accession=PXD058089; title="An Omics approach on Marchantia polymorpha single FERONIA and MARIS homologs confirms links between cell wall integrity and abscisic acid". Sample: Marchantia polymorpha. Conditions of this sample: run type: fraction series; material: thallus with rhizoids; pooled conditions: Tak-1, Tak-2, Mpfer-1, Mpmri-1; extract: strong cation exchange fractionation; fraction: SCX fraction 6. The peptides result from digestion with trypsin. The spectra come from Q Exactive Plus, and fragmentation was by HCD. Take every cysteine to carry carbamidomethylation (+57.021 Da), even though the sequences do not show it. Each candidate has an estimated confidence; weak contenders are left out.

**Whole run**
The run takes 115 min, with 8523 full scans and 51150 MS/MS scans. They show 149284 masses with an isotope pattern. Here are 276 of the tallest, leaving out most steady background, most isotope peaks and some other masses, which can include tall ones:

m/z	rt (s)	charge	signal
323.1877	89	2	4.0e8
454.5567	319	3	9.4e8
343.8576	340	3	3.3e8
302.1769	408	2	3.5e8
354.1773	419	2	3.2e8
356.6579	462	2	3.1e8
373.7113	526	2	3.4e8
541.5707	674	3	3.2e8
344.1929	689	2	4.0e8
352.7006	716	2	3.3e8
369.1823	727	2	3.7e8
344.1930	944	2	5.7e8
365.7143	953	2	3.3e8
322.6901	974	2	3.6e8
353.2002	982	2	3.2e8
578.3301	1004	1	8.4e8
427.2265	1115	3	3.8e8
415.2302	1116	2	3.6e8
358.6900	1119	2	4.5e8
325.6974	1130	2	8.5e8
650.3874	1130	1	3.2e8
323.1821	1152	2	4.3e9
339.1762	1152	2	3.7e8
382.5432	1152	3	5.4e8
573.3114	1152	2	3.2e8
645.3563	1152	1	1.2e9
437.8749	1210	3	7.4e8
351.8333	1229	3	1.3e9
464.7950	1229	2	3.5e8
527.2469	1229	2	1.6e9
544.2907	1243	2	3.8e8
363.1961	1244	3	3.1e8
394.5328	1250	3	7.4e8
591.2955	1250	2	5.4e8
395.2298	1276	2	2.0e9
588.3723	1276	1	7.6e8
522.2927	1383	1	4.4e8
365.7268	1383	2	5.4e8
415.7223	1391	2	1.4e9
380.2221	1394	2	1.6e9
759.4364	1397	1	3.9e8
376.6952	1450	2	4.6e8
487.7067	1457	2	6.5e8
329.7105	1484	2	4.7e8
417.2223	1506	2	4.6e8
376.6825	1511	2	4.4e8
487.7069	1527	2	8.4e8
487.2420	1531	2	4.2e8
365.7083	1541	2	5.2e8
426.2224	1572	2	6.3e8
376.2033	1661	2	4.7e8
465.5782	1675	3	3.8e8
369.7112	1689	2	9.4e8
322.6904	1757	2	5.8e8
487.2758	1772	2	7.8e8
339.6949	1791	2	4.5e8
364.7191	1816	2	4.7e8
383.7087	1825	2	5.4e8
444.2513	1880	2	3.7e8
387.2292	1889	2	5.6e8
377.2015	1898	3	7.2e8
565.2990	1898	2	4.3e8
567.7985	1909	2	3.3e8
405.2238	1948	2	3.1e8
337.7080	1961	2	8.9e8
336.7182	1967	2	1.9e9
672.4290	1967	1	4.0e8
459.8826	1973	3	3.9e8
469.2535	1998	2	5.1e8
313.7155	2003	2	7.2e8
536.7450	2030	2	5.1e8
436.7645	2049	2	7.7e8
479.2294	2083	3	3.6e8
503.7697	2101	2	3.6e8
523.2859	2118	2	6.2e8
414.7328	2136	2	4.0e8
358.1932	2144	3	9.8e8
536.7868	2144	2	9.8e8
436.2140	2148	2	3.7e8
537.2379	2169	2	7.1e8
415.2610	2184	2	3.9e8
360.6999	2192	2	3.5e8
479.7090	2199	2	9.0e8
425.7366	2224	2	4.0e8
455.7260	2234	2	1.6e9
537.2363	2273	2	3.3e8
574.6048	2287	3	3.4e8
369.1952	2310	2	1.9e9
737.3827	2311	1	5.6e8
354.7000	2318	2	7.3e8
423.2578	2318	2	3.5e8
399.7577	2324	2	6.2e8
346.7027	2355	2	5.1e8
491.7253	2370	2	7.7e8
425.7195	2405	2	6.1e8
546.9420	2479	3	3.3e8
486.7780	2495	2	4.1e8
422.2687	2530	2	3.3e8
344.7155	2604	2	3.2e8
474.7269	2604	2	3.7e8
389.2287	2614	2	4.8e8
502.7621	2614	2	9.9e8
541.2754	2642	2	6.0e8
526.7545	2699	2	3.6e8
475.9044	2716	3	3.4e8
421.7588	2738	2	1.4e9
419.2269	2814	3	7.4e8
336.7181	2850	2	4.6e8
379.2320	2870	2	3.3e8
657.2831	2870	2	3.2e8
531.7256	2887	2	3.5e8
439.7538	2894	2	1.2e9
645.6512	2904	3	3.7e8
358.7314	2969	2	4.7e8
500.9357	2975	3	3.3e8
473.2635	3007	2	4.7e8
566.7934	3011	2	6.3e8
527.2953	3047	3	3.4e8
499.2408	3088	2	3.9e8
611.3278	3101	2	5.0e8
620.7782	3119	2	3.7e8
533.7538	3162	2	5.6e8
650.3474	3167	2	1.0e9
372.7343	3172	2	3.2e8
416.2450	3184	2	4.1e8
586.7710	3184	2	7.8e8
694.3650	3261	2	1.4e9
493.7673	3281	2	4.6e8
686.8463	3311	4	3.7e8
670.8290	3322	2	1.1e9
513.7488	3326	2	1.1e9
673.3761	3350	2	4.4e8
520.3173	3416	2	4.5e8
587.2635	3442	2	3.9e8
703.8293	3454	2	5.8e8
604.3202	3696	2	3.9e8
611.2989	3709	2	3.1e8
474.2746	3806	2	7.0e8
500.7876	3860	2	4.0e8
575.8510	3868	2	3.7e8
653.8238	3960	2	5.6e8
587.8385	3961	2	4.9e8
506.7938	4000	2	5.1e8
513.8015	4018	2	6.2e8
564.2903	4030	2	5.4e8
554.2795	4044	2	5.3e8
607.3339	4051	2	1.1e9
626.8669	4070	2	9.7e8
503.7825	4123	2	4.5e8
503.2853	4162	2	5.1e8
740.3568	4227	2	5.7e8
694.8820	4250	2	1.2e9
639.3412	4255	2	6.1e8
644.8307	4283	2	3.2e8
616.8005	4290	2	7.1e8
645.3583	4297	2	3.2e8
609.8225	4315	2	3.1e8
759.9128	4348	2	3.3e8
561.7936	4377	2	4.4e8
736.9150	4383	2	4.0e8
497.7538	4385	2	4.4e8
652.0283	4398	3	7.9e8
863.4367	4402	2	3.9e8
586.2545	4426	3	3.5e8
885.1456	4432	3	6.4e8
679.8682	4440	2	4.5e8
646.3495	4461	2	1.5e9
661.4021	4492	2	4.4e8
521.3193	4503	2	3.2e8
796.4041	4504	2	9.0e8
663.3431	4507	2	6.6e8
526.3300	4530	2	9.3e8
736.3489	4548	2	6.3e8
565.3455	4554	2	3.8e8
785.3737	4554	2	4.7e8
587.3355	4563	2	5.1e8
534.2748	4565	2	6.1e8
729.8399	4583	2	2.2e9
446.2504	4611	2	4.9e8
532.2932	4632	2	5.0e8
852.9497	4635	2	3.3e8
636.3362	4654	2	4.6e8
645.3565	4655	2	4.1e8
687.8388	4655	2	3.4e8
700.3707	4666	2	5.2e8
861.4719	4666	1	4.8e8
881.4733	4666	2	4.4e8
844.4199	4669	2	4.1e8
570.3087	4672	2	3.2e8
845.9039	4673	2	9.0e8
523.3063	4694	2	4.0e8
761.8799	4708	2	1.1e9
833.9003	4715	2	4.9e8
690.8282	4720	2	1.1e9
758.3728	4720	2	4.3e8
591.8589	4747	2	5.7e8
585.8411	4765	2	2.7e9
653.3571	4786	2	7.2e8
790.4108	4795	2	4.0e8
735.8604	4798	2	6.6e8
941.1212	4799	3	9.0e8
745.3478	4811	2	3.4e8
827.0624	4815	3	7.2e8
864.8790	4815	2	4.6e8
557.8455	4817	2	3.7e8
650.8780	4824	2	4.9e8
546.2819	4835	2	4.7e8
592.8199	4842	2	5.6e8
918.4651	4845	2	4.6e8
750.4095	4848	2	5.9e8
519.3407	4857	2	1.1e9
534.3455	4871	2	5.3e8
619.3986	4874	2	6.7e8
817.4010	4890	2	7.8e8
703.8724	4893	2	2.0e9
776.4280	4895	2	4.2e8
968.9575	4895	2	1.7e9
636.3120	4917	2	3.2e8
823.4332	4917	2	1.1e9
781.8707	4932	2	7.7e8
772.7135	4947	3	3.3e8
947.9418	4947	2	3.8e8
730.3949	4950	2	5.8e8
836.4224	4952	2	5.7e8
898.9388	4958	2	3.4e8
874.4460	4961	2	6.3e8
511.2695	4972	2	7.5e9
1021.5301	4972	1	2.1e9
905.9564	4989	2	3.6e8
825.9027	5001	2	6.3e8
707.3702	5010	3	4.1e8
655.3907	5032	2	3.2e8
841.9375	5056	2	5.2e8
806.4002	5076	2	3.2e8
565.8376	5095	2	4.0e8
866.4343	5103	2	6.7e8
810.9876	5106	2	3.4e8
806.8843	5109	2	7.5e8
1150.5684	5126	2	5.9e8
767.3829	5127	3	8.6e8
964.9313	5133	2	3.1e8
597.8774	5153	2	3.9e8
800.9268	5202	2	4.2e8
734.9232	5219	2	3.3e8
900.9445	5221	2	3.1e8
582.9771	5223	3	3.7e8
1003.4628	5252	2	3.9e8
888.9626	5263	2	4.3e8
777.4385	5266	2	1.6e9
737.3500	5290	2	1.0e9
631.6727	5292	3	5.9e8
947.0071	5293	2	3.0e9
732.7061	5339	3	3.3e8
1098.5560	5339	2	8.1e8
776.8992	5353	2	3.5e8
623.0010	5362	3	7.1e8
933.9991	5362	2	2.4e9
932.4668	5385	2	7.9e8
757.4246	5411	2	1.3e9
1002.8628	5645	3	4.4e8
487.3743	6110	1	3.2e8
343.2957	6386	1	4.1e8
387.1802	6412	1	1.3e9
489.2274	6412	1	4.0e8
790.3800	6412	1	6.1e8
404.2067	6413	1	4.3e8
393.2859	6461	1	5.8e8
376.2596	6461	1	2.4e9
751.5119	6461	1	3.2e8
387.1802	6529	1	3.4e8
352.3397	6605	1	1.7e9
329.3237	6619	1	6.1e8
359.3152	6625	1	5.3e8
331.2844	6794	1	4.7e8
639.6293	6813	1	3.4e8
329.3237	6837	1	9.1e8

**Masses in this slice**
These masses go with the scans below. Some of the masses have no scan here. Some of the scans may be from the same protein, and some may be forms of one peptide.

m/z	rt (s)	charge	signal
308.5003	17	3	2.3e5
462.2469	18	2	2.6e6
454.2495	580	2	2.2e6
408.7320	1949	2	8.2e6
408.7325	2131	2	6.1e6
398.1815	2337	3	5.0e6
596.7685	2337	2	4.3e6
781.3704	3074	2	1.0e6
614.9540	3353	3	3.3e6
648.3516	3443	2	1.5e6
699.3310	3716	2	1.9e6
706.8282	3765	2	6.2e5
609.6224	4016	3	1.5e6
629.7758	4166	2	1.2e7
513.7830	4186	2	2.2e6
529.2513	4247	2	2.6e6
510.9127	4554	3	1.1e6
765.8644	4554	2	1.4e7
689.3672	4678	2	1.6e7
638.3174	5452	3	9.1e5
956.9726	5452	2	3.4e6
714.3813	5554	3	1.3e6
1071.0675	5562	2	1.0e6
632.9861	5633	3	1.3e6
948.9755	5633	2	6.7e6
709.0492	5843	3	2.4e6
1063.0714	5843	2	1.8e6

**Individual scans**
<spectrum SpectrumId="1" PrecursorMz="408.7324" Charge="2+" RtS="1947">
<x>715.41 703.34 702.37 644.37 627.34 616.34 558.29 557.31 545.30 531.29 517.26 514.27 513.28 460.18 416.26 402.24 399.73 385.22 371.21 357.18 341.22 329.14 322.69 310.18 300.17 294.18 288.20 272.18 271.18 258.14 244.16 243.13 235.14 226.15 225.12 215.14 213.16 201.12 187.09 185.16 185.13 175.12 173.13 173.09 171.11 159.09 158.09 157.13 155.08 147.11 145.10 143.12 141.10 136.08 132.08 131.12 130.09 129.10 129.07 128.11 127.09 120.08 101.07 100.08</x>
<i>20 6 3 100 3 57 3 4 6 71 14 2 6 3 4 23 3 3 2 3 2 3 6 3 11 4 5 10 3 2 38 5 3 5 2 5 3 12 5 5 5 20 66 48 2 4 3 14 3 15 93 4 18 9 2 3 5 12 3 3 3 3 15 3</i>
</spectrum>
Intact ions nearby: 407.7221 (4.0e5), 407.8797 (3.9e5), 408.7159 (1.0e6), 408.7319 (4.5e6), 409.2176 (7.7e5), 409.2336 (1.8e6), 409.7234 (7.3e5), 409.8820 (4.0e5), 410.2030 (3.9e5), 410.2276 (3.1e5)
Rank 1: TAIENLR
Confidence: 65%
Also possible: TALENLR - 35%
What each peak is (first sequence): 145.10: a2 | 155.08: b2-H2O | 157.13: internal AI-CO | 158.09: y1-NH3 | 173.09: b2 | 175.12: y1 | 185.13: internal AI | 215.14: internal IE-CO | 225.12: internal IE-H2O | 243.13: internal IE | 271.18: y2-NH3 | 288.20: y2 | 322.69: y5^2+ | 357.18: internal IEN | 385.22: y3-NH3 | 399.73: precursor-H2O^2+ | 402.24: y3 | 513.28: y4-H2O | 514.27: y4-NH3 | 531.29: y4 | 627.34: y5-NH3 | 644.37: y5 | 715.41: y6

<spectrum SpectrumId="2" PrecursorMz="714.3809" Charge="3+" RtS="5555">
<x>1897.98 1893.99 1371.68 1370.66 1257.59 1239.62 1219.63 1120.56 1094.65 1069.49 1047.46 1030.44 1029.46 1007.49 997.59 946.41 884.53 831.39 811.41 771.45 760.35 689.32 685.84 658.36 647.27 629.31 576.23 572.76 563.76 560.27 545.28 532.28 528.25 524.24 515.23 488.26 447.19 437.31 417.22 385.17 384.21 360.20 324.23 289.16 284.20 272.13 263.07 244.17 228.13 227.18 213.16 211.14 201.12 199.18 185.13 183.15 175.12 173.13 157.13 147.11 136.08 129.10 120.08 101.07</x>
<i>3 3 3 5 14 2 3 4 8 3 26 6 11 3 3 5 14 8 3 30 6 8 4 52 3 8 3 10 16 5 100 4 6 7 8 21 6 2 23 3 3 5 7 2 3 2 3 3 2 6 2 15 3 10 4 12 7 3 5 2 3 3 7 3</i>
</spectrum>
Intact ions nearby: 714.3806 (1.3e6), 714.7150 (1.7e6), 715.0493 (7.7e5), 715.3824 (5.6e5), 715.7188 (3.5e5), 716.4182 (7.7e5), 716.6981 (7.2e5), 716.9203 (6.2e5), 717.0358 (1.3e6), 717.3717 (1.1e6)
Rank 1: AIDM[Oxidation]IEAADTPLLLIGAGANR
Confidence: 99%
Also possible: n/a
What each peak is: 157.13: a2 | 175.12: y1 | 183.15: internal PL-CO | 185.13: b2 | 199.18: internal LL-CO | 211.14: internal PL | 227.18: internal LL | 263.07: internal DM[Oxidation] | 272.13: y2-NH3 | 284.20: internal LIG | 289.16: y2 | 324.23: internal PLL | 360.20: y3 | 385.17: internal ADTP | 417.22: y4 | 447.19: b4 | 488.26: y5 | 528.25: y6-NH3 | 532.28: a5 | 545.28: y6 | 560.27: b5 | 658.36: y7 | 689.32: b6 | 760.35: b7 | 771.45: y8 | 831.39: b8 | 884.53: y9 | 946.41: b9 | 1029.46: b10-H2O | 1047.46: b10 | 1094.65: y11 | 1257.59: b12

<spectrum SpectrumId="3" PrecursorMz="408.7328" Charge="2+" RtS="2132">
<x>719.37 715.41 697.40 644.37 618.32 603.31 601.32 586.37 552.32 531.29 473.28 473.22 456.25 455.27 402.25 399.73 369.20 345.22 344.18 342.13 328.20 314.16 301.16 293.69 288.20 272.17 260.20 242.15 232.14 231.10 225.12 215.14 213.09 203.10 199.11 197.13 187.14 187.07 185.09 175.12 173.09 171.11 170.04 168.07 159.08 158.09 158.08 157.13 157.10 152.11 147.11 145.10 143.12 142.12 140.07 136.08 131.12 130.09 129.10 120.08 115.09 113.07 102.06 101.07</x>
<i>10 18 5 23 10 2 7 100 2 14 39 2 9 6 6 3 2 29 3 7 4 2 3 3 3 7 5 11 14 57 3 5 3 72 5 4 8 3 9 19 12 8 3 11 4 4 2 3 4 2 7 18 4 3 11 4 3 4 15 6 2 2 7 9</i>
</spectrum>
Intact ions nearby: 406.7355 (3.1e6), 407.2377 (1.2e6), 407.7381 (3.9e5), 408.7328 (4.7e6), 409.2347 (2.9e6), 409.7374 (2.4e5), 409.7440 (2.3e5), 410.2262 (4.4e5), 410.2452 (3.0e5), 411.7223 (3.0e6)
Rank 1: TAIENLR
Confidence: 55%
Also possible: TALENLR - 25%; TLENALR - 15%
What each peak is (first sequence): 102.06: E immonium | 145.10: a2 | 158.09: y1-NH3 | 173.09: b2 | 175.12: y1 | 288.20: y2 | 399.73: precursor-H2O^2+ | 402.25: y3 | 531.29: y4 | 644.37: y5 | 697.40: y6-H2O | 715.41: y6
Looks chimeric with: TELQLGR [z=2] - 231.10: b2 | 232.14: y2 | 344.18: b3 | 345.22: y3 | 473.28: y4 | 586.37: y5

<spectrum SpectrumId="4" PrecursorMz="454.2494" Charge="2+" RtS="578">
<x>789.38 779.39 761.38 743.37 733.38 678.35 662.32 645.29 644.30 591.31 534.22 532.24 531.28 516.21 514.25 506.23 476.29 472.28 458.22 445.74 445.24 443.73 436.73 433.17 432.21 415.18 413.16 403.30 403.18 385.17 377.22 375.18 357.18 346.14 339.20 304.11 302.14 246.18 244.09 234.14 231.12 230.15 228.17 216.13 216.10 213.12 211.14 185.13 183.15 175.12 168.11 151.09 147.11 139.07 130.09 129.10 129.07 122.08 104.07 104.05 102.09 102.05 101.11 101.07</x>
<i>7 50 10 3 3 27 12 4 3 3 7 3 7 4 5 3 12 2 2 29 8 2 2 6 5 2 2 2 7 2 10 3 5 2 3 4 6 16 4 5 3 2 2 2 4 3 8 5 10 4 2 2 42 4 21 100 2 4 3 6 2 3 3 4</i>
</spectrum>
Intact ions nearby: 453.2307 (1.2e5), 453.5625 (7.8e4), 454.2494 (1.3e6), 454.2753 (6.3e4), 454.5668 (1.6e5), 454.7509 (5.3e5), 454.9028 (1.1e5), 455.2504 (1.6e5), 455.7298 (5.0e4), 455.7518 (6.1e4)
Rank 1: KTSDVMVK
Confidence: 99%
Also possible: n/a
What each peak is: 101.11: a1 | 104.05: M immonium | 129.10: y1-H2O | 130.09: y1-NH3 | 147.11: y1 | 213.12: b2-NH3 | 228.17: y2-H2O | 230.15: b2 | 231.12: internal VM | 246.18: y2 | 302.14: internal SDV | 304.11: internal TSD | 346.14: internal DVM | 377.22: y3 | 403.18: internal TSDV | 415.18: b4-NH3 | 432.21: b4 | 433.17: internal SDVM | 445.24: precursor-H2O^2+ | 445.74: precursor-NH3^2+ | 476.29: y4 | 514.25: b5-NH3 | 531.28: b5 | 591.31: y5 | 644.30: b6-H2O | 645.29: b6-NH3 | 662.32: b6 | 678.35: y6 | 733.38: a7 | 743.37: b7-H2O | 761.38: b7 | 779.39: y7

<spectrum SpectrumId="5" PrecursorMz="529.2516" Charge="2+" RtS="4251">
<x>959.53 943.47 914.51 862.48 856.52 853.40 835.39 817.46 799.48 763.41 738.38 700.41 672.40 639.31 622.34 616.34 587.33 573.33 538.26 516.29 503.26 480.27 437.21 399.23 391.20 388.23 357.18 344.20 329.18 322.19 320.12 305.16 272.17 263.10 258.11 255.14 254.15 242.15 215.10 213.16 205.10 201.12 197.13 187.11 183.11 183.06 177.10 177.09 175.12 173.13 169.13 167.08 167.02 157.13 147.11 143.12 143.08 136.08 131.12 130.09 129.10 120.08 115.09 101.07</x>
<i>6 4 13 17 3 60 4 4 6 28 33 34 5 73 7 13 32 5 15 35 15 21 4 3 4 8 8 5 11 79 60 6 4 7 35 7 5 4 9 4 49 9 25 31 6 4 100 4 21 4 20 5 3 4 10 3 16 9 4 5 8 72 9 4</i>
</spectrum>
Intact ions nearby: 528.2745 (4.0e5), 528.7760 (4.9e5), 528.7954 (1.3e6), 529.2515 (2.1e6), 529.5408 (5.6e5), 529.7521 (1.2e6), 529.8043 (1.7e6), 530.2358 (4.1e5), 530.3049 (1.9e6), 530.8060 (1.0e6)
Rank 1: GFDVTTDFR
Confidence: 99%
Also possible: n/a
What each peak is: 120.08: F immonium | 173.13: internal VT-CO | 175.12: y1 | 177.10: a2 | 183.11: internal VT-H2O | 187.11: internal DV-CO | 201.12: internal VT | 205.10: b2 | 215.10: internal DV | 263.10: internal FD | 305.16: y2-NH3 | 320.12: b3 | 322.19: y2 | 437.21: y3 | 538.26: y4 | 639.31: y5 | 738.38: y6 | 835.39: y7-H2O | 853.40: y7
Looks chimeric with: AADVLAPFPR [z=2] - 143.08: b2 | 258.11: b3 | 272.17: y2 | 357.18: b4 | 516.29: y4 | 587.33: y5 | 700.41: y6 | 799.48: y7 | 914.51: y8

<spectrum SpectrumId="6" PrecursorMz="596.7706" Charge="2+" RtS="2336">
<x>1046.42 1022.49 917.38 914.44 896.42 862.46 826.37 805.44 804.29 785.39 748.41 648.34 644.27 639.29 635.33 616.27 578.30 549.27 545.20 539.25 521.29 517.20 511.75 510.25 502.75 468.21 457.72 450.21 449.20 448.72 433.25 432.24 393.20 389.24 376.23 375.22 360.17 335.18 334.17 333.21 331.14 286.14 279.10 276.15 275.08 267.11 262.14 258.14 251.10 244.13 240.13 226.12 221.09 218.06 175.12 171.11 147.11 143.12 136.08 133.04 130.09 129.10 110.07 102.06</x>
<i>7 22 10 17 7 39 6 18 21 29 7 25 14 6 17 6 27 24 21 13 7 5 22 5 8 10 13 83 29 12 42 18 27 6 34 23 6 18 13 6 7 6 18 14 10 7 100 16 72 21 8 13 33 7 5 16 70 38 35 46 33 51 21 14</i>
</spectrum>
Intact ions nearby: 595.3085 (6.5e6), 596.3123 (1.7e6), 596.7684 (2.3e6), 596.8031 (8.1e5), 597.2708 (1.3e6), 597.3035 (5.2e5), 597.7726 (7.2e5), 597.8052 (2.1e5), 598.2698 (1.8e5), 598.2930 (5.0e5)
Rank 1: DYEHVCIEK
Confidence: 99%
Also possible: n/a
What each peak is: 102.06: E immonium | 110.07: H immonium | 129.10: y1-H2O | 130.09: y1-NH3 | 133.04: C(cam) immonium | 136.08: Y immonium | 147.11: y1 | 251.10: a2 | 258.14: y2-H2O | 276.15: y2 | 279.10: b2 | 389.24: y3 | 393.20: y6^2+ | 448.72: y7-H2O^2+ | 457.72: y7^2+ | 510.25: internal HVCI | 517.20: a4 | 539.25: y8^2+ | 545.20: b4 | 549.27: y4 | 616.27: a5 | 644.27: b5 | 648.34: y5 | 785.39: y6 | 804.29: b6 | 896.42: y7-H2O | 914.44: y7 | 917.38: b7 | 1046.42: b8
Looks chimeric with: GLCGGINSTSVK [z=2] - 171.11: b2 | 331.14: b3 | 333.21: y3 | 521.29: y5 | 635.33: y6 | 748.41: y7 | 805.44: y8 | 862.46: y9 | 1022.49: y10

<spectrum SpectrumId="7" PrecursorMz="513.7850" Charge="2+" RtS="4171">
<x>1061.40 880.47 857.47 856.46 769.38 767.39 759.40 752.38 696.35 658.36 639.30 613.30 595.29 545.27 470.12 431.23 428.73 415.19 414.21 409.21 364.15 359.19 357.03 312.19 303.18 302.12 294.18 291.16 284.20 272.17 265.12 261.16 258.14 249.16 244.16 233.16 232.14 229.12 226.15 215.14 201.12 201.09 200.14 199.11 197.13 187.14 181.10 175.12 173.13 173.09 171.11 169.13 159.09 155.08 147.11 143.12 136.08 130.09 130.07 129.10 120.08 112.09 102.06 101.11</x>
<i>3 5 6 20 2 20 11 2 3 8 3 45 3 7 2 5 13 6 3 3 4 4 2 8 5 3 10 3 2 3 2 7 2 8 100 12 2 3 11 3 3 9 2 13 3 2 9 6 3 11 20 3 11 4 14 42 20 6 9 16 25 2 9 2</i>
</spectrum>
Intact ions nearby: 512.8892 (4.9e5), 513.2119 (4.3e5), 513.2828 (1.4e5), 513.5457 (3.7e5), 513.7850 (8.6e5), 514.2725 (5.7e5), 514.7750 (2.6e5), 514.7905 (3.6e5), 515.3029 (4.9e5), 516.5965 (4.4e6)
Rank 1: AVPTIWDPK
Confidence: 99%
Also possible: n/a
What each peak is: 101.11: K immonium | 129.10: y1-H2O | 130.09: y1-NH3 | 143.12: a2 | 147.11: y1 | 159.09: W immonium | 169.13: internal VP-CO | 171.11: b2 | 181.10: internal PT-H2O | 187.14: internal TI-CO | 197.13: internal VP | 199.11: internal PT | 215.14: internal TI | 226.15: y2-H2O | 244.16: y2 | 294.18: internal PTI-H2O | 312.19: internal PTI | 359.19: y3 | 415.19: internal IWD | 428.73: y7^2+ | 545.27: y4 | 613.30: internal PTIWD | 658.36: y5 | 759.40: y6 | 856.46: y7

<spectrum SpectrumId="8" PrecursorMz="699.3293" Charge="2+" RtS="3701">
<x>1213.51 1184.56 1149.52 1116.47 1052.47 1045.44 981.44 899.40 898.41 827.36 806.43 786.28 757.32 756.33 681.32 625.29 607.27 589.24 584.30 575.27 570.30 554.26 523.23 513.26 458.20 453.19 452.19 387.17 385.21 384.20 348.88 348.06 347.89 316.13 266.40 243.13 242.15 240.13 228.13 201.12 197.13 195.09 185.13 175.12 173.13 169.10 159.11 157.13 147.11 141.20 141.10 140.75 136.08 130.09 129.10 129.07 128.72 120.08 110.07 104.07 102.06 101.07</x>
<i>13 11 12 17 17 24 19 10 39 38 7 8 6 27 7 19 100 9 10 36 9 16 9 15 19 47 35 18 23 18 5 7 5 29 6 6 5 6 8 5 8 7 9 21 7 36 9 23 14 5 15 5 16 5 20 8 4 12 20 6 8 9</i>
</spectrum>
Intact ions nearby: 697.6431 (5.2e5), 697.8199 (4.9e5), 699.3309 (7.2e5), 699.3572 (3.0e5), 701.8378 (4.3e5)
Rank 1: ALPAM[Oxidation]AAMASYER
Confidence: 99%
Also possible: n/a
What each peak is: 102.06: E immonium | 136.08: Y immonium | 157.13: a2 | 175.12: y1 | 185.13: b2 | 316.13: internal PAM[Oxidation] | 387.17: internal PAM[Oxidation]A | 458.20: internal PAM[Oxidation]AA | 523.23: y9^2+ | 554.26: y4 | 575.27: y11-CH4SO^2+ | 589.24: internal PAM[Oxidation]AAM | 607.27: y11^2+ | 625.29: y5 | 756.33: y6 | 827.36: y7 | 898.41: y8 | 981.44: y9-CH4SO | 1045.44: y9 | 1116.47: y10

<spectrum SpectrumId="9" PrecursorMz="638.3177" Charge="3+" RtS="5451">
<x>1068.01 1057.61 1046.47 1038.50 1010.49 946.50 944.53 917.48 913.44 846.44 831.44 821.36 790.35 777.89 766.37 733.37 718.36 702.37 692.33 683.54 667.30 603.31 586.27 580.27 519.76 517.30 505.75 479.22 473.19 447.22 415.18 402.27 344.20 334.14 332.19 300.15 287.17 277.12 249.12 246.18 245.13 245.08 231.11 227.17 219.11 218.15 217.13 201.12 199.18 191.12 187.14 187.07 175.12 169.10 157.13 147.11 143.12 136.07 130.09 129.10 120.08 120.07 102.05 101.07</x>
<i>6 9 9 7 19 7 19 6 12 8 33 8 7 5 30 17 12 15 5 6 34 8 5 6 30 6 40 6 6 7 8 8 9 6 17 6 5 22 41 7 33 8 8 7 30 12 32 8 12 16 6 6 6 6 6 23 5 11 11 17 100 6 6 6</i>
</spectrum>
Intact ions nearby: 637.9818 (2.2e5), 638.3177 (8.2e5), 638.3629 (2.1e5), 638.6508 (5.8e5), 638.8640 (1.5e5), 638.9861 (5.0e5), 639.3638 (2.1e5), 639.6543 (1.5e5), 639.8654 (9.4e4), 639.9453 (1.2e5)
Rank 1: EFVDELGIPFVSTQM[Oxidation]GK
Confidence: 99%
Also possible: n/a
What each peak is: 101.07: Q immonium | 102.05: a1 | 120.08: F immonium | 129.10: y1-H2O | 130.09: y1-NH3 | 147.11: y1 | 217.13: internal PF-CO | 245.08: internal DE | 245.13: internal PF | 249.12: a2 | 277.12: b2 | 287.17: y3-CH4SO | 300.15: internal ELG | 334.14: y3-NH3 | 344.20: internal PFV | 415.18: internal DELG | 479.22: y4 | 505.75: y9^2+ | 580.27: y5 | 667.30: y6 | 702.37: y7-CH4SO | 766.37: y7 | 790.35: b7 | 913.44: y8 | 946.50: y9-CH4SO | 1010.49: y9

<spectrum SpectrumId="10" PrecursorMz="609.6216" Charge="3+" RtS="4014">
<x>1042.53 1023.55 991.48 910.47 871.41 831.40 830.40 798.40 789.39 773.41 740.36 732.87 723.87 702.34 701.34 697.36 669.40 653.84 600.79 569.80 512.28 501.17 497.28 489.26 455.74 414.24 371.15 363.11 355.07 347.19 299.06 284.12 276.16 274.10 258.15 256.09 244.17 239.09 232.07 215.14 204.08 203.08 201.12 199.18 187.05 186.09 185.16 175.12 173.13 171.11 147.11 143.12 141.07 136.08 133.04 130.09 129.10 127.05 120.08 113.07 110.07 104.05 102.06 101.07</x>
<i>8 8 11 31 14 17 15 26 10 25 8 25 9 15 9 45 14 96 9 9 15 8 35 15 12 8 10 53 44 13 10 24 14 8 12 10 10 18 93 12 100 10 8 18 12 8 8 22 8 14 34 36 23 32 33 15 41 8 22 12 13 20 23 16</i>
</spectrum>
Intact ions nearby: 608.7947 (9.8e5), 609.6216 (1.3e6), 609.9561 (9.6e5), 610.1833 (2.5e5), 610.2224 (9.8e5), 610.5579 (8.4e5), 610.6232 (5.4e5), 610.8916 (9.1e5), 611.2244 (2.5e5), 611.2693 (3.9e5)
Rank 1: CAMASPADIHNAVAAAEK
Confidence: 99%
Also possible: n/a
What each peak is: 102.06: E immonium | 104.05: M immonium | 110.07: H immonium | 129.10: y1-H2O | 130.09: y1-NH3 | 133.04: a1 | 143.12: internal AV-CO | 147.11: y1 | 171.11: internal AV | 186.09: internal NA | 203.08: internal AM | 204.08: a2 | 232.07: b2 | 258.15: y2-H2O | 276.16: y2 | 284.12: internal PAD | 347.19: y3 | 363.11: b3 | 371.15: internal SPAD | 455.74: y9^2+ | 489.26: y5 | 512.28: y10^2+ | 569.80: y11^2+ | 653.84: y13^2+ | 697.36: y14^2+ | 723.87: y15-H2O^2+ | 732.87: y15^2+ | 773.41: y8 | 789.39: y16-H2O^2+ | 798.40: y16^2+ | 910.47: y9 | 1023.55: y10

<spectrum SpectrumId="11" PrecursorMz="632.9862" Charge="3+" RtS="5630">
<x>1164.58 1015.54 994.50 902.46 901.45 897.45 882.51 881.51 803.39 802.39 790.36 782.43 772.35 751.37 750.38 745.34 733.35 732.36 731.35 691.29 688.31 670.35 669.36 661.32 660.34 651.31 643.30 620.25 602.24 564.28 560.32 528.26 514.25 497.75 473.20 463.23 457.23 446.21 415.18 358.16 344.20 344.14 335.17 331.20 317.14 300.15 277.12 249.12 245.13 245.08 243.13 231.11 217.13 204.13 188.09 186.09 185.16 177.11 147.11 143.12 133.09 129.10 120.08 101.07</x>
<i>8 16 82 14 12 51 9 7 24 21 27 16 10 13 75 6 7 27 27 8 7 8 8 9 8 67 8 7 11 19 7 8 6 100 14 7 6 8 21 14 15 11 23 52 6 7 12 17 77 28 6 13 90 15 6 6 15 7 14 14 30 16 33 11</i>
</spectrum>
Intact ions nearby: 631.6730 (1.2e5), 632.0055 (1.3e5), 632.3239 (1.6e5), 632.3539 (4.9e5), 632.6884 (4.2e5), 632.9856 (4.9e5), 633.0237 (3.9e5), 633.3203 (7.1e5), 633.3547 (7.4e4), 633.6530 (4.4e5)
Against scan 9, the neutral mass is about 15.99 Da lighter. Recurring here: that scan's b2, b7 and y1. Shifted by that mass: that scan's y4 to 463.23, y5 to 564.28, y6 to 651.31, y7 to 750.38, y8 to 897.45.
Rank 1: EFVDELGIPFVSTQMGK
Confidence: 99%
Also possible: n/a
What each peak is: 101.07: Q immonium | 120.08: F immonium | 129.10: y1-H2O | 147.11: y1 | 204.13: y2 | 217.13: internal PF-CO | 243.13: internal EL | 245.08: internal DE | 245.13: internal PF | 249.12: a2 | 277.12: b2 | 300.15: internal ELG | 317.14: internal STQ | 335.17: y3 | 344.14: internal VDE | 344.20: internal PFV | 358.16: internal DEL | 415.18: internal DELG | 446.21: y4-NH3 | 457.23: internal VDEL | 463.23: y4 | 473.20: b4-H2O | 497.75: y9^2+ | 564.28: y5 | 602.24: b5-H2O | 620.25: b5 | 651.31: y6 | 750.38: y7 | 772.35: b7-H2O | 790.36: b7 | 897.45: y8 | 994.50: y9
Looks chimeric with: LQELANLVLVAGDIDPSK [z=3] - 331.20: y3 | 669.36: b6 | 731.35: y7 | 782.43: b7 | 802.39: y8 | 881.51: b8

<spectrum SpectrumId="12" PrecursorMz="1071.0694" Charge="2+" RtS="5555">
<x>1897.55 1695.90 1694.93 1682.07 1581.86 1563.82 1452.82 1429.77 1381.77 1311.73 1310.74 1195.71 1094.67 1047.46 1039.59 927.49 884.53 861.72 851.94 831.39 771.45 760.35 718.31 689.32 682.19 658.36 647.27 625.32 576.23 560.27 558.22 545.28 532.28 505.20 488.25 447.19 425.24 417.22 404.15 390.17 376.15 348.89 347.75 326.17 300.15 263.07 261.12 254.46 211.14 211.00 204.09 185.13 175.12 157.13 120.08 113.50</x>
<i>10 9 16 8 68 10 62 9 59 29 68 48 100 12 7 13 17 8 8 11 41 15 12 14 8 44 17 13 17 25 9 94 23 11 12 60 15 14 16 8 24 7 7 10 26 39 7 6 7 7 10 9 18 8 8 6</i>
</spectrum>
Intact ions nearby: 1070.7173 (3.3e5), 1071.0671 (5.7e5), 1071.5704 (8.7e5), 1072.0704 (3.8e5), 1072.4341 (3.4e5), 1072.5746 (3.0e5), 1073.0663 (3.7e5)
The same neutral mass as scan 2, in a different charge state and at about the same time. Shared peaks include that scan's y1, y4, y5, y6, y7, y8, y9 and y11.
Rank 1: AIDM[Oxidation]IEAADTPLLLIGAGANR
Confidence: 99%
Also possible: n/a
What each peak is: 157.13: a2 | 175.12: y1 | 185.13: b2 | 211.14: internal PL | 261.12: internal M[Oxidation]I | 263.07: internal DM[Oxidation] | 300.15: b3 | 376.15: internal IDM[Oxidation] | 390.17: internal M[Oxidation]IE | 417.22: y4 | 447.19: b4 | 488.25: y5 | 505.20: internal DM[Oxidation]IE | 532.28: a5 | 545.28: y6 | 560.27: b5 | 625.32: b6-CH4SO | 658.36: y7 | 689.32: b6 | 760.35: b7 | 771.45: y8 | 831.39: b8 | 884.53: y9 | 1047.46: b10 | 1094.67: y11 | 1195.71: y12 | 1310.74: y13 | 1381.77: y14 | 1452.82: y15 | 1563.82: y16-H2O | 1581.86: y16 | 1694.93: y17

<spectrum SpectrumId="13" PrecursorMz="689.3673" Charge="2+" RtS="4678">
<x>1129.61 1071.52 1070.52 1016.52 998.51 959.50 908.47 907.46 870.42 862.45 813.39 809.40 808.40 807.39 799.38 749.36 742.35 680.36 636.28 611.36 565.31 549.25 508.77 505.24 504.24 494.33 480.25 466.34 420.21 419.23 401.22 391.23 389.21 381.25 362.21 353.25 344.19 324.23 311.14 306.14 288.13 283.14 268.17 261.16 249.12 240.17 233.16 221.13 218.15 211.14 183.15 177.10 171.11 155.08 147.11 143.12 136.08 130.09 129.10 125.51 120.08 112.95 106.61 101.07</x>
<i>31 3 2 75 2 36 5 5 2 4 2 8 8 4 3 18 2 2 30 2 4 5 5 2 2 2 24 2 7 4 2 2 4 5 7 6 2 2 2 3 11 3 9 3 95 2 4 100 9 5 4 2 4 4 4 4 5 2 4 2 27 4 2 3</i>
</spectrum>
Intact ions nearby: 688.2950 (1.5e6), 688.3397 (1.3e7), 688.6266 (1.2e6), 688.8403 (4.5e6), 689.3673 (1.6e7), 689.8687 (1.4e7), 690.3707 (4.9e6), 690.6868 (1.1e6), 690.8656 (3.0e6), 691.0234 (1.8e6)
Rank 1: TFIGPLISESDAK
Confidence: 99%
Also possible: n/a
What each peak is: 120.08: F immonium | 129.10: y1-H2O | 130.09: y1-NH3 | 143.12: internal IG-CO | 147.11: y1 | 155.08: internal GP | 171.11: internal IG | 183.15: internal PL-CO | 211.14: internal PL | 218.15: y2 | 221.13: a2 | 249.12: b2 | 268.17: internal IGP | 324.23: internal PLI | 344.19: b3-H2O | 362.21: b3 | 381.25: internal IGPL | 401.22: b4-H2O | 419.23: b4 | 420.21: y4 | 480.25: y9^2+ | 508.77: y10^2+ | 549.25: y5 | 565.31: y11^2+ | 611.36: b6-H2O | 636.28: y6 | 680.36: precursor-H2O^2+ | 749.36: y7 | 862.45: y8 | 959.50: y9 | 998.51: y10-H2O | 1016.52: y10 | 1129.61: y11
Looks chimeric with: GTFYVGFVDGANK [z=2] - 261.16: y2 | 306.14: b3 | 389.21: y4 | 504.24: y5 | 807.39: y8

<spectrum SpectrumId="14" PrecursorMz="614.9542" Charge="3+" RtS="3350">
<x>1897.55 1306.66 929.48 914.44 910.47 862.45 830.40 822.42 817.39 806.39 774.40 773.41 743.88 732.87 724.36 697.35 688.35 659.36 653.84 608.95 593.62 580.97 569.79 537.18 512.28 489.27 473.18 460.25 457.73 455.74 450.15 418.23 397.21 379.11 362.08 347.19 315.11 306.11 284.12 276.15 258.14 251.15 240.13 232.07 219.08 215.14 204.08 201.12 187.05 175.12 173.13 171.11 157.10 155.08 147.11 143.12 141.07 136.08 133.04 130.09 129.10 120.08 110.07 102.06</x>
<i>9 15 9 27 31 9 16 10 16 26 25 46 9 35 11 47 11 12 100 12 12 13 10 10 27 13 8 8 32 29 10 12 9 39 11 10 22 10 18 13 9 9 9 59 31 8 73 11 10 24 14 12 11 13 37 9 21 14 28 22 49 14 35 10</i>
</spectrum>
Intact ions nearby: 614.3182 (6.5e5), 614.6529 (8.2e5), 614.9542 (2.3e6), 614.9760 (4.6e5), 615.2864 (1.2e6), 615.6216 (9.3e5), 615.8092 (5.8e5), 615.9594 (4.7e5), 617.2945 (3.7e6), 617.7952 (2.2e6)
Relative to scan 10, this peptide measures about 16.00 Da heavier. Recurring here: scan 10's y8, y9, y9^2+, y10^2+, y11^2+, y13^2+, y14^2+ and y15^2+. Moved by the same mass, divided by the ion's charge: scan 10's b3 to 379.11, y16^2+ to 806.39.
Rank 1: CAM[Oxidation]ASPADIHNAVAAAEK
Confidence: 99%
Also possible: n/a
What each peak is: 102.06: E immonium | 110.07: H immonium | 129.10: y1-H2O | 130.09: y1-NH3 | 133.04: a1 | 143.12: internal AV-CO | 147.11: y1 | 171.11: internal AV | 204.08: a2 | 219.08: internal AM[Oxidation] | 232.07: b2 | 251.15: internal IH | 258.14: y2-H2O | 276.15: y2 | 284.12: internal PAD | 306.11: internal M[Oxidation]AS | 315.11: b3-CH4SO | 347.19: y3 | 379.11: b3 | 397.21: internal PADI | 418.23: y4 | 450.15: b4 | 455.74: y9^2+ | 473.18: b5-CH4SO | 489.27: y5 | 512.28: y10^2+ | 537.18: b5 | 569.79: y11^2+ | 593.62: precursor-CH4SO^3+ | 608.95: precursor-H2O^3+ | 653.84: y13^2+ | 659.36: y7 | 688.35: y14-H2O^2+ | 697.35: y14^2+ | 724.36: y15-NH3^2+ | 732.87: y15^2+ | 773.41: y8 | 806.39: y16^2+ | 910.47: y9 | 1306.66: y13

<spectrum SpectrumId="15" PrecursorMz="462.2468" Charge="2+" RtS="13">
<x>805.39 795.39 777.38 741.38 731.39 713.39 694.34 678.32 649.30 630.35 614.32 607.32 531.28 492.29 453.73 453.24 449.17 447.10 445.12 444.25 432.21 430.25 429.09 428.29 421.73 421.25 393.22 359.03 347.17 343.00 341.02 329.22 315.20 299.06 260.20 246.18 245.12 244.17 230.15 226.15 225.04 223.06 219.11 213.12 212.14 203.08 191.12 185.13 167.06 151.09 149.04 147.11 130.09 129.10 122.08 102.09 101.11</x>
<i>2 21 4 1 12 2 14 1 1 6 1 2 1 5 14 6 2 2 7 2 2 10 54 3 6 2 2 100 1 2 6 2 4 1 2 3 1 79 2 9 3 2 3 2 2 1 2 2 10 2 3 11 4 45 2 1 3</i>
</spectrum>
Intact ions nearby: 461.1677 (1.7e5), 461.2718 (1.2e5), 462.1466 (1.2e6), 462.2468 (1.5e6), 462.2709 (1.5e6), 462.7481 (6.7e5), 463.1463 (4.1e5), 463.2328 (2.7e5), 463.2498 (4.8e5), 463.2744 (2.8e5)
Compared with scan 4, this peptide measures about 15.99 Da heavier. The peaks in common include scan 4's b2, b4, b5, y1 and y2. Shifted by that mass: that scan's b6 to 678.32, b7 to 777.38, y3 to 393.22, y4 to 492.29, y5 to 607.32.
Rank 1: KTSDVM[Oxidation]VK
Confidence: 99%
Also possible: n/a
What each peak is: 101.11: a1 | 129.10: y1-H2O | 130.09: y1-NH3 | 147.11: y1 | 212.14: b2-H2O | 213.12: b2-NH3 | 230.15: b2 | 246.18: y2 | 329.22: y3-CH4SO | 393.22: y3 | 428.29: y4-CH4SO | 430.25: precursor-CH4SO^2+ | 432.21: b4 | 449.17: internal SDVM[Oxidation] | 453.24: precursor-H2O^2+ | 453.73: precursor-NH3^2+ | 492.29: y4 | 531.28: b5 | 607.32: y5 | 614.32: b6-CH4SO | 630.35: y6-CH4SO | 678.32: b6 | 694.34: y6 | 731.39: y7-CH4SO | 777.38: b7 | 795.39: y7

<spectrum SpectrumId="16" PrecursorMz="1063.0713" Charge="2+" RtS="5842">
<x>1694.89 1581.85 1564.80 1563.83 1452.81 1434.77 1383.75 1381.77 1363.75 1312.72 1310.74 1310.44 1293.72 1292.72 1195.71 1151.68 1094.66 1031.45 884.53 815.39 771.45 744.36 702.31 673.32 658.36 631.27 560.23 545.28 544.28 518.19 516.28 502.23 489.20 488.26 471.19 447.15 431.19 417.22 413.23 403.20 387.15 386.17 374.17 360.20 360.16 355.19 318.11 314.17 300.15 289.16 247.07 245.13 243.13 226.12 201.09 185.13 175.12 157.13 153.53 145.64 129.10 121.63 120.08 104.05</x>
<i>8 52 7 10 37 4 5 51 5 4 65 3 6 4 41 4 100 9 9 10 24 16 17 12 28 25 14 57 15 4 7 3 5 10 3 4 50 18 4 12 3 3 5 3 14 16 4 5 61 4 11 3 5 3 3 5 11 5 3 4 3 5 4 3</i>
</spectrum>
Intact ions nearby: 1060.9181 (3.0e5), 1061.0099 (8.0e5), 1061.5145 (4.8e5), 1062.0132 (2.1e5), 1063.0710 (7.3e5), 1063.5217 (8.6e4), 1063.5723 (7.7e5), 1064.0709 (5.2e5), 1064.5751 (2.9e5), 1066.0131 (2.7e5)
Relative to scan 2, this peptide measures about 15.99 Da lighter. Recurring here: scan 2's y3, y4, y5, y6, y7, y8, y9 and y11. Moved by the same mass: that scan's b4 to 431.19, b5 to 544.28, b6 to 673.32, b7 to 744.36, b8 to 815.39.
Rank 1: AIDMIEAADTPLLLIGAGANR
Confidence: 99%
Also possible: n/a
What each peak is: 104.05: M immonium | 157.13: a2 | 175.12: y1 | 185.13: b2 | 201.09: internal EA | 243.13: internal IE | 245.13: internal MI | 247.07: internal DM | 289.16: y2 | 300.15: b3 | 314.17: internal IEA | 360.16: internal IDM | 360.20: y3 | 387.15: internal EAAD | 403.20: a4 | 417.22: y4 | 431.19: b4 | 488.26: y5 | 489.20: internal DMIE | 516.28: a5 | 544.28: b5 | 545.28: y6 | 658.36: y7 | 673.32: b6 | 744.36: b7 | 771.45: y8 | 815.39: b8 | 884.53: y9 | 1094.66: y11 | 1195.71: y12 | 1292.72: y13-H2O | 1293.72: y13-NH3 | 1310.74: y13 | 1381.77: y14 | 1452.81: y15 | 1563.83: y16-H2O | 1581.85: y16

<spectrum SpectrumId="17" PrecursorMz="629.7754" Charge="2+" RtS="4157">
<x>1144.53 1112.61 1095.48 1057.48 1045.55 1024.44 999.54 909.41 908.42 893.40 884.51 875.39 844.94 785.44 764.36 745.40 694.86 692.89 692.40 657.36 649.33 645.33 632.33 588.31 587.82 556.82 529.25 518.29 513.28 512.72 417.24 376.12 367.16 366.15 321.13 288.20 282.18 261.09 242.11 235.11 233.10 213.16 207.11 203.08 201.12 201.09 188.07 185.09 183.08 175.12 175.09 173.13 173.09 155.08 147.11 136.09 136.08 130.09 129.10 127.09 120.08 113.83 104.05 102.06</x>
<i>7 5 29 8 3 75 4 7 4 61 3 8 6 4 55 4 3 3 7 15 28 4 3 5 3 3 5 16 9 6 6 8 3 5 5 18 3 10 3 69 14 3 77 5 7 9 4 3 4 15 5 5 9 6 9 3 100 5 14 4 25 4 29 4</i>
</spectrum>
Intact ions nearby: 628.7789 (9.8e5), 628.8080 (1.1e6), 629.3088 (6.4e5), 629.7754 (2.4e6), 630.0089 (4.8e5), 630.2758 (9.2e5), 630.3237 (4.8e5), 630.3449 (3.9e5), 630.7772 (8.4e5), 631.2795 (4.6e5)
Rank 1: YAMEDMTELR
Confidence: 99%
Also possible: n/a
What each peak is: 102.06: E immonium | 104.05: M immonium | 136.08: Y immonium | 175.09: internal AM-CO | 175.12: y1 | 203.08: internal AM | 207.11: a2 | 233.10: internal MT | 235.11: b2 | 261.09: internal ME | 288.20: y2 | 366.15: b3 | 376.12: internal MED | 417.24: y3 | 512.72: y8^2+ | 518.29: y4 | 649.33: y5 | 764.36: y6 | 875.39: y7-H2O | 893.40: y7 | 1024.44: y8 | 1095.48: y9

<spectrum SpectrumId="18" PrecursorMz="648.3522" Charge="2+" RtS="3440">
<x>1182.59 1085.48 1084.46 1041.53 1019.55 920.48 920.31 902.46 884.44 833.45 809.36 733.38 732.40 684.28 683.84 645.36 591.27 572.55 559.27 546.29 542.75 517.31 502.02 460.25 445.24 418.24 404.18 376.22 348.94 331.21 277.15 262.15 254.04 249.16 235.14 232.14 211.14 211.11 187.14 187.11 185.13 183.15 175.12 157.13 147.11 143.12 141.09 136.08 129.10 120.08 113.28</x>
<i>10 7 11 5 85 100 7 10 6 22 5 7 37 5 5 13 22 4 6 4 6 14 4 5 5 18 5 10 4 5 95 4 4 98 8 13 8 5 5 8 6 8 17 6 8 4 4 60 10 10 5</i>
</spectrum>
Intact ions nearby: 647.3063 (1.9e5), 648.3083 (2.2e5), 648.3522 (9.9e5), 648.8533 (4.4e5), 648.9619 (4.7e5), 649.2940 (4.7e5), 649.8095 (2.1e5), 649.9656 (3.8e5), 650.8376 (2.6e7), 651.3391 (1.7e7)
Rank 1: LYVSTSQVSVGR
Confidence: 99%
Also possible: n/a
What each peak is: 136.08: Y immonium | 175.12: y1 | 187.11: internal VS | 232.14: y2 | 249.16: a2 | 277.15: b2 | 331.21: y3 | 376.22: b3 | 404.18: internal STSQ | 418.24: y4 | 445.24: b4-H2O | 517.31: y5 | 546.29: b5-H2O | 645.36: y6 | 732.40: y7 | 833.45: y8 | 902.46: y9-H2O | 920.48: y9 | 1019.55: y10

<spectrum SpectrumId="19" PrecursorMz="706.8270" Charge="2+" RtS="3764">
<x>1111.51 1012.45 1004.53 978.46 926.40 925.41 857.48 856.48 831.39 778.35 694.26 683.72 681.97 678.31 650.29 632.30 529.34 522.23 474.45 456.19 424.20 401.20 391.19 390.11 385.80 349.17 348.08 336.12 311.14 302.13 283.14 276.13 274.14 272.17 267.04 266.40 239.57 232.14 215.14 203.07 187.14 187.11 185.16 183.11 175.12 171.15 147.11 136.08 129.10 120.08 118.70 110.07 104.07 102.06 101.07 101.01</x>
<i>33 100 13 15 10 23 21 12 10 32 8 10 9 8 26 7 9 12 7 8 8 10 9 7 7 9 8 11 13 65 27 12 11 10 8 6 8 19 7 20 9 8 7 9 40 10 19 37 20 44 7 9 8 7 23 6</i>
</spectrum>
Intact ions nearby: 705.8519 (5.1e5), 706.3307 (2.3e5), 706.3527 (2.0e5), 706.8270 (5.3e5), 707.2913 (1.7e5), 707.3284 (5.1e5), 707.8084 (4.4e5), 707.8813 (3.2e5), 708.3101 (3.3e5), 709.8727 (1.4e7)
Rank 1: SDVVSFQQMSER
Confidence: 99%
Also possible: n/a
What each peak is: 101.07: Q immonium | 102.06: E immonium | 120.08: F immonium | 175.12: y1 | 187.11: internal VS | 203.07: b2 | 274.14: a3 | 276.13: internal FQ | 302.13: b3 | 391.19: y3 | 401.20: b4 | 522.23: y4 | 650.29: y5 | 778.35: y6 | 925.41: y7 | 1012.45: y8 | 1111.51: y9

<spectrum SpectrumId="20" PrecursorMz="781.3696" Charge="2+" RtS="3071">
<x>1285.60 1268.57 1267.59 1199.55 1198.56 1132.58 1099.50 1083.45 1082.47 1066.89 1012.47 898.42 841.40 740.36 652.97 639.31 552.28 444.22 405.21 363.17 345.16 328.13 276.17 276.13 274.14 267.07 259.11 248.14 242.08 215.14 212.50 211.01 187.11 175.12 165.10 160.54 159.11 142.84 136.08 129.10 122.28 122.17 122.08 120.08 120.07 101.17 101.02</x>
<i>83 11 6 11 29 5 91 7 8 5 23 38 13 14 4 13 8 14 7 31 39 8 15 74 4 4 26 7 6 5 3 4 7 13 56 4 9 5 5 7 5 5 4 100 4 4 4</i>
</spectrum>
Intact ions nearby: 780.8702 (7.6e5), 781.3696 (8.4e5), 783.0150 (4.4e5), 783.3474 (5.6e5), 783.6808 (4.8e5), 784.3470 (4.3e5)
Rank 1: FQSVSNGTTSFETR as its M+1 isotope
Confidence: 99%
Also possible: n/a
What each peak is: 120.08: F immonium | 159.11: internal SV-CO | 175.12: y1 | 187.11: internal SV | 248.14: a2 | 259.11: b2-NH3 | 274.14: internal SVS | 276.13: b2 | 276.17: y2 | 345.16: b3-H2O | 363.17: b3 | 405.21: y3 | 444.22: b4-H2O | 552.28: y4 | 639.31: y5 | 740.36: y6 | 841.40: y7 | 898.42: y8 | 1012.47: y9 | 1082.47: y10-NH3 | 1099.50: y10 | 1198.56: y11 | 1267.59: y12-H2O | 1268.57: y12-NH3 | 1285.60: y12

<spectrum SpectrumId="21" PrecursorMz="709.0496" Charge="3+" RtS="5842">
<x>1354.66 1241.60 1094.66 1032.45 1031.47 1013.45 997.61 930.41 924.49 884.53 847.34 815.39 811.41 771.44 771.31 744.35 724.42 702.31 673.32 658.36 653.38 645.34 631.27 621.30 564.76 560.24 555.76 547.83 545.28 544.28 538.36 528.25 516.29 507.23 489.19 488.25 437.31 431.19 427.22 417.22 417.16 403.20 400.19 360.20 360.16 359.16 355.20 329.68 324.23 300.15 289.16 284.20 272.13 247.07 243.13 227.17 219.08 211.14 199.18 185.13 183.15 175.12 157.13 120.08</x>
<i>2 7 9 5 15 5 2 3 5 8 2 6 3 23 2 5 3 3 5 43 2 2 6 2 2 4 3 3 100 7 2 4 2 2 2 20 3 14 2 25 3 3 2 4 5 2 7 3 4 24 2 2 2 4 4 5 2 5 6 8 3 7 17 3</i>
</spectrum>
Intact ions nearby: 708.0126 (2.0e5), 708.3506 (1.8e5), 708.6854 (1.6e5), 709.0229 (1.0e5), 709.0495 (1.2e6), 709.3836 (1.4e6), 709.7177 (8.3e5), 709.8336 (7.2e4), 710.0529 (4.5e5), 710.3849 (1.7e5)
The same neutral mass as scan 16, at another charge and at about the same time. Recurring here: that scan's y3, y4, y5, y6, y7, y8, y9 and y11.
Rank 1: AIDMIEAADTPLLLIGAGANR
Confidence: 99%
Also possible: n/a
What each peak is: 157.13: a2 | 175.12: y1 | 183.15: internal PL-CO | 185.13: b2 | 199.18: internal LL-CO | 211.14: internal PL | 219.08: internal DM-CO | 227.17: internal LL | 243.13: internal IE | 247.07: internal DM | 272.13: y2-NH3 | 284.20: internal LIG | 289.16: y2 | 300.15: b3 | 324.23: internal PLL | 329.68: y7^2+ | 359.16: internal AADT | 360.16: internal IDM | 360.20: y3 | 400.19: y4-NH3 | 403.20: a4 | 417.22: y4 | 427.22: internal DTPL | 431.19: b4 | 437.31: internal PLLL | 488.25: y5 | 489.19: internal DMIE | 528.25: y6-NH3 | 544.28: b5 | 545.28: y6 | 547.83: y11^2+ | 658.36: y7 | 673.32: b6 | 744.35: b7 | 771.44: y8 | 815.39: b8 | 884.53: y9 | 930.41: b9 | 997.61: y10 | 1013.45: b10-H2O | 1031.47: b10 | 1094.66: y11 | 1241.60: b12

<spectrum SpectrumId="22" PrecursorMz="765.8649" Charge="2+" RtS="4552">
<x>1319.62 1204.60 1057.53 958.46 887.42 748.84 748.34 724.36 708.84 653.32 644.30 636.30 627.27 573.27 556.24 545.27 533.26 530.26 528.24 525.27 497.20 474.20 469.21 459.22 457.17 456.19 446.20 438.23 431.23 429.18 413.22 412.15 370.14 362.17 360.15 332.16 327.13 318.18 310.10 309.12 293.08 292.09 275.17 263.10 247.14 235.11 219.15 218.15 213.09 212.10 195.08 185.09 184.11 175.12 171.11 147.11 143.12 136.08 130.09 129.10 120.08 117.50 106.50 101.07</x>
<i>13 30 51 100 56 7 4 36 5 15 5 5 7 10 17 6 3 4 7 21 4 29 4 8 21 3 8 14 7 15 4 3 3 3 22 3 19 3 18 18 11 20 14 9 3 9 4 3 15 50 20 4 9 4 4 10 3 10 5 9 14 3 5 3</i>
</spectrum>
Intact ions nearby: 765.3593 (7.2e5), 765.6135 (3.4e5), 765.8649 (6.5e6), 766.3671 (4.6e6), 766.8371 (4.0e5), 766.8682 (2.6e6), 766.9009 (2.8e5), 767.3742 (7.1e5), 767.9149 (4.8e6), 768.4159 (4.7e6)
Rank 1: NPDFVAYAQSYGAK
Confidence: 99%
Also possible: n/a
What each peak is: 101.07: Q immonium | 120.08: F immonium | 129.10: y1-H2O | 130.09: y1-NH3 | 136.08: Y immonium | 143.12: internal VA-CO | 147.11: y1 | 171.11: internal VA | 184.11: a2 | 185.09: internal PD-CO | 195.08: b2-NH3 | 212.10: b2 | 213.09: internal PD | 218.15: y2 | 219.15: internal FV-CO | 235.11: internal AY | 247.14: internal FV | 263.10: internal DF | 275.17: y3 | 309.12: b3-H2O | 310.10: b3-NH3 | 318.18: internal FVA | 327.13: b3 | 360.15: internal PDF | 362.17: internal DFV | 438.23: y4 | 446.20: a4 | 456.19: b4-H2O | 457.17: b4-NH3 | 459.22: internal PDFV | 474.20: b4 | 525.27: y5 | 530.26: internal PDFVA | 545.27: a5 | 556.24: b5-NH3 | 573.27: b5 | 627.27: b6-NH3 | 636.30: y6-NH3 | 644.30: b6 | 653.32: y6 | 708.84: y13^2+ | 724.36: y7 | 887.42: y8 | 958.46: y9 | 1057.53: y10 | 1204.60: y11 | 1319.62: y12

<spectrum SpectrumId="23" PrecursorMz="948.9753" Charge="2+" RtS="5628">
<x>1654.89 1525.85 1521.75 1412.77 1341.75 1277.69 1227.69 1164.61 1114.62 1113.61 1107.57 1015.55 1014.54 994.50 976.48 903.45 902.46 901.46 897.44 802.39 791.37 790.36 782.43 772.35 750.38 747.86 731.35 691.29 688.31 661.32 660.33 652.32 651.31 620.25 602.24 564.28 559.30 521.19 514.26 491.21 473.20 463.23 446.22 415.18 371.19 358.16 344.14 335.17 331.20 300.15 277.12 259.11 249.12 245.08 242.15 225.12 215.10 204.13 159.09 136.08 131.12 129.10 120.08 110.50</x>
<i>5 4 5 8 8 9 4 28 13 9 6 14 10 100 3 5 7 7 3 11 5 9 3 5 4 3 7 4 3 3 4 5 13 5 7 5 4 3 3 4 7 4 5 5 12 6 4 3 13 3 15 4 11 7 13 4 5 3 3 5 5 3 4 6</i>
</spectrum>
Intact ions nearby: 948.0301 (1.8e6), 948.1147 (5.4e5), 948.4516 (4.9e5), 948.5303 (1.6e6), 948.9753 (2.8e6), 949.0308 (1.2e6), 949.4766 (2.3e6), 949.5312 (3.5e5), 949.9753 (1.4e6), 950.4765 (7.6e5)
Same neutral mass as scan 11, at another charge and at about the same time. Shared peaks include scan 11's y2, y3, y4, y5, y6, y7, y8 and y9.
Rank 1: EFVDELGIPFVSTQMGK
Confidence: 99%
Also possible: n/a
What each peak is: 120.08: F immonium | 129.10: y1-H2O | 204.13: y2 | 215.10: internal VD | 245.08: internal DE | 249.12: a2 | 259.11: b2-H2O | 277.12: b2 | 300.15: internal ELG | 335.17: y3 | 344.14: internal VDE | 415.18: internal DELG | 463.23: y4 | 473.20: b4-H2O | 491.21: b4 | 564.28: y5 | 602.24: b5-H2O | 620.25: b5 | 651.31: y6 | 660.33: internal PFVSTQ | 750.38: y7 | 772.35: b7-H2O | 790.36: b7 | 802.39: y15-NH3^2+ | 897.44: y8 | 903.45: b8 | 976.48: y9-H2O | 994.50: y9 | 1107.57: y10 | 1164.61: y11 | 1277.69: y12 | 1521.75: y14
Looks chimeric with: LQELANLVLVAGDIDPSK [z=2] - 242.15: b2 | 331.20: y3 | 371.19: b3 | 446.22: y4 | 731.35: y7 | 901.46: y9 | 1014.54: y10 | 1113.61: y11

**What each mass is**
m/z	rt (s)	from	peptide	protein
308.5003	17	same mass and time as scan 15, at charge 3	KTSDVM[Oxidation]VK	NADP-dependent glyceraldehyde-3-phosphate dehydrogenase (A0AAF6AUQ1)
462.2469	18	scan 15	KTSDVM[Oxidation]VK	NADP-dependent glyceraldehyde-3-phosphate dehydrogenase (A0AAF6AUQ1)
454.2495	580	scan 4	KTSDVMVK	NADP-dependent glyceraldehyde-3-phosphate dehydrogenase (A0AAF6AUQ1)
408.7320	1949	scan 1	TAIENLR (I or L uncertain)	C-terminal processing peptidase (A0AAF6BQM9)
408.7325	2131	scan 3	TAIENLR (uncertain)	C-terminal processing peptidase (A0AAF6BQM9), if the peptide is right
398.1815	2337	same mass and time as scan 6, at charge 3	DYEHVCIEK	NADP-dependent glyceraldehyde-3-phosphate dehydrogenase (A0AAF6AUQ1)
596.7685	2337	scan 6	DYEHVCIEK	NADP-dependent glyceraldehyde-3-phosphate dehydrogenase (A0AAF6AUQ1)
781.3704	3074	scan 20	FQSVSNGTTSFETR as its M+1 isotope	MACPF domain-containing protein (A0AAF6BJP1)
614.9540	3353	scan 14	CAM[Oxidation]ASPADIHNAVAAAEK	NADP-dependent glyceraldehyde-3-phosphate dehydrogenase (A0AAF6AUQ1)
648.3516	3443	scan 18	LYVSTSQVSVGR	MACPF domain-containing protein (A0AAF6BJP1)
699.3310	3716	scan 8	ALPAM[Oxidation]AAMASYER	NADP-dependent glyceraldehyde-3-phosphate dehydrogenase (A0AAF6AUQ1)
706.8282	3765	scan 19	SDVVSFQQMSER	MACPF domain-containing protein (A0AAF6BJP1)
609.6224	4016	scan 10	CAMASPADIHNAVAAAEK	NADP-dependent glyceraldehyde-3-phosphate dehydrogenase (A0AAF6AUQ1)
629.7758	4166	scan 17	YAMEDMTELR	NADP-dependent glyceraldehyde-3-phosphate dehydrogenase (A0AAF6AUQ1)
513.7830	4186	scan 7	AVPTIWDPK	MACPF domain-containing protein (A0AAF6BJP1)
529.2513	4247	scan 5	GFDVTTDFR	MACPF domain-containing protein (A0AAF6BJP1)
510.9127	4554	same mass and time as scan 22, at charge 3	NPDFVAYAQSYGAK	NADP-dependent glyceraldehyde-3-phosphate dehydrogenase (A0AAF6AUQ1)
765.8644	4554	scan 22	NPDFVAYAQSYGAK	NADP-dependent glyceraldehyde-3-phosphate dehydrogenase (A0AAF6AUQ1)
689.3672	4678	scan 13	TFIGPLISESDAK	NADP-dependent glyceraldehyde-3-phosphate dehydrogenase (A0AAF6AUQ1)
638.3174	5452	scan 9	EFVDELGIPFVSTQM[Oxidation]GK	NADP-dependent glyceraldehyde-3-phosphate dehydrogenase (A0AAF6AUQ1)
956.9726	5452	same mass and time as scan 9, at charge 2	EFVDELGIPFVSTQM[Oxidation]GK	NADP-dependent glyceraldehyde-3-phosphate dehydrogenase (A0AAF6AUQ1)
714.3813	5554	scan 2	AIDM[Oxidation]IEAADTPLLLIGAGANR	NADP-dependent glyceraldehyde-3-phosphate dehydrogenase (A0AAF6AUQ1)
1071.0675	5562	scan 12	AIDM[Oxidation]IEAADTPLLLIGAGANR	NADP-dependent glyceraldehyde-3-phosphate dehydrogenase (A0AAF6AUQ1)
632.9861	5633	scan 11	EFVDELGIPFVSTQMGK	NADP-dependent glyceraldehyde-3-phosphate dehydrogenase (A0AAF6AUQ1)
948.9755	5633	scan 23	EFVDELGIPFVSTQMGK	NADP-dependent glyceraldehyde-3-phosphate dehydrogenase (A0AAF6AUQ1)
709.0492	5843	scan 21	AIDMIEAADTPLLLIGAGANR	NADP-dependent glyceraldehyde-3-phosphate dehydrogenase (A0AAF6AUQ1)
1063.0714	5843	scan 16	AIDMIEAADTPLLLIGAGANR	NADP-dependent glyceraldehyde-3-phosphate dehydrogenase (A0AAF6AUQ1)

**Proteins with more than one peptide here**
- Scans 2, 4, 6, 8, 9, 10, 11, 12, 13, 14, 15, 16, 17, 21, 22 and 23: 9 peptides of NADP-dependent glyceraldehyde-3-phosphate dehydrogenase (Mp_1g26970, A0AAF6AUQ1). These scans cover residues 4-11, 191-211, 220-236, 256-264, 486-499, 672-702, 958-970 and 1097-1106 of its 1117 residues.
- Scans 5, 7, 18, 19 and 20: 5 peptides of MACPF domain-containing protein (Mp_5g18270, A0AAF6BJP1). These scans cover residues 38-46, 93-104, 168-176, 228-241 and 387-398 of its 633 residues.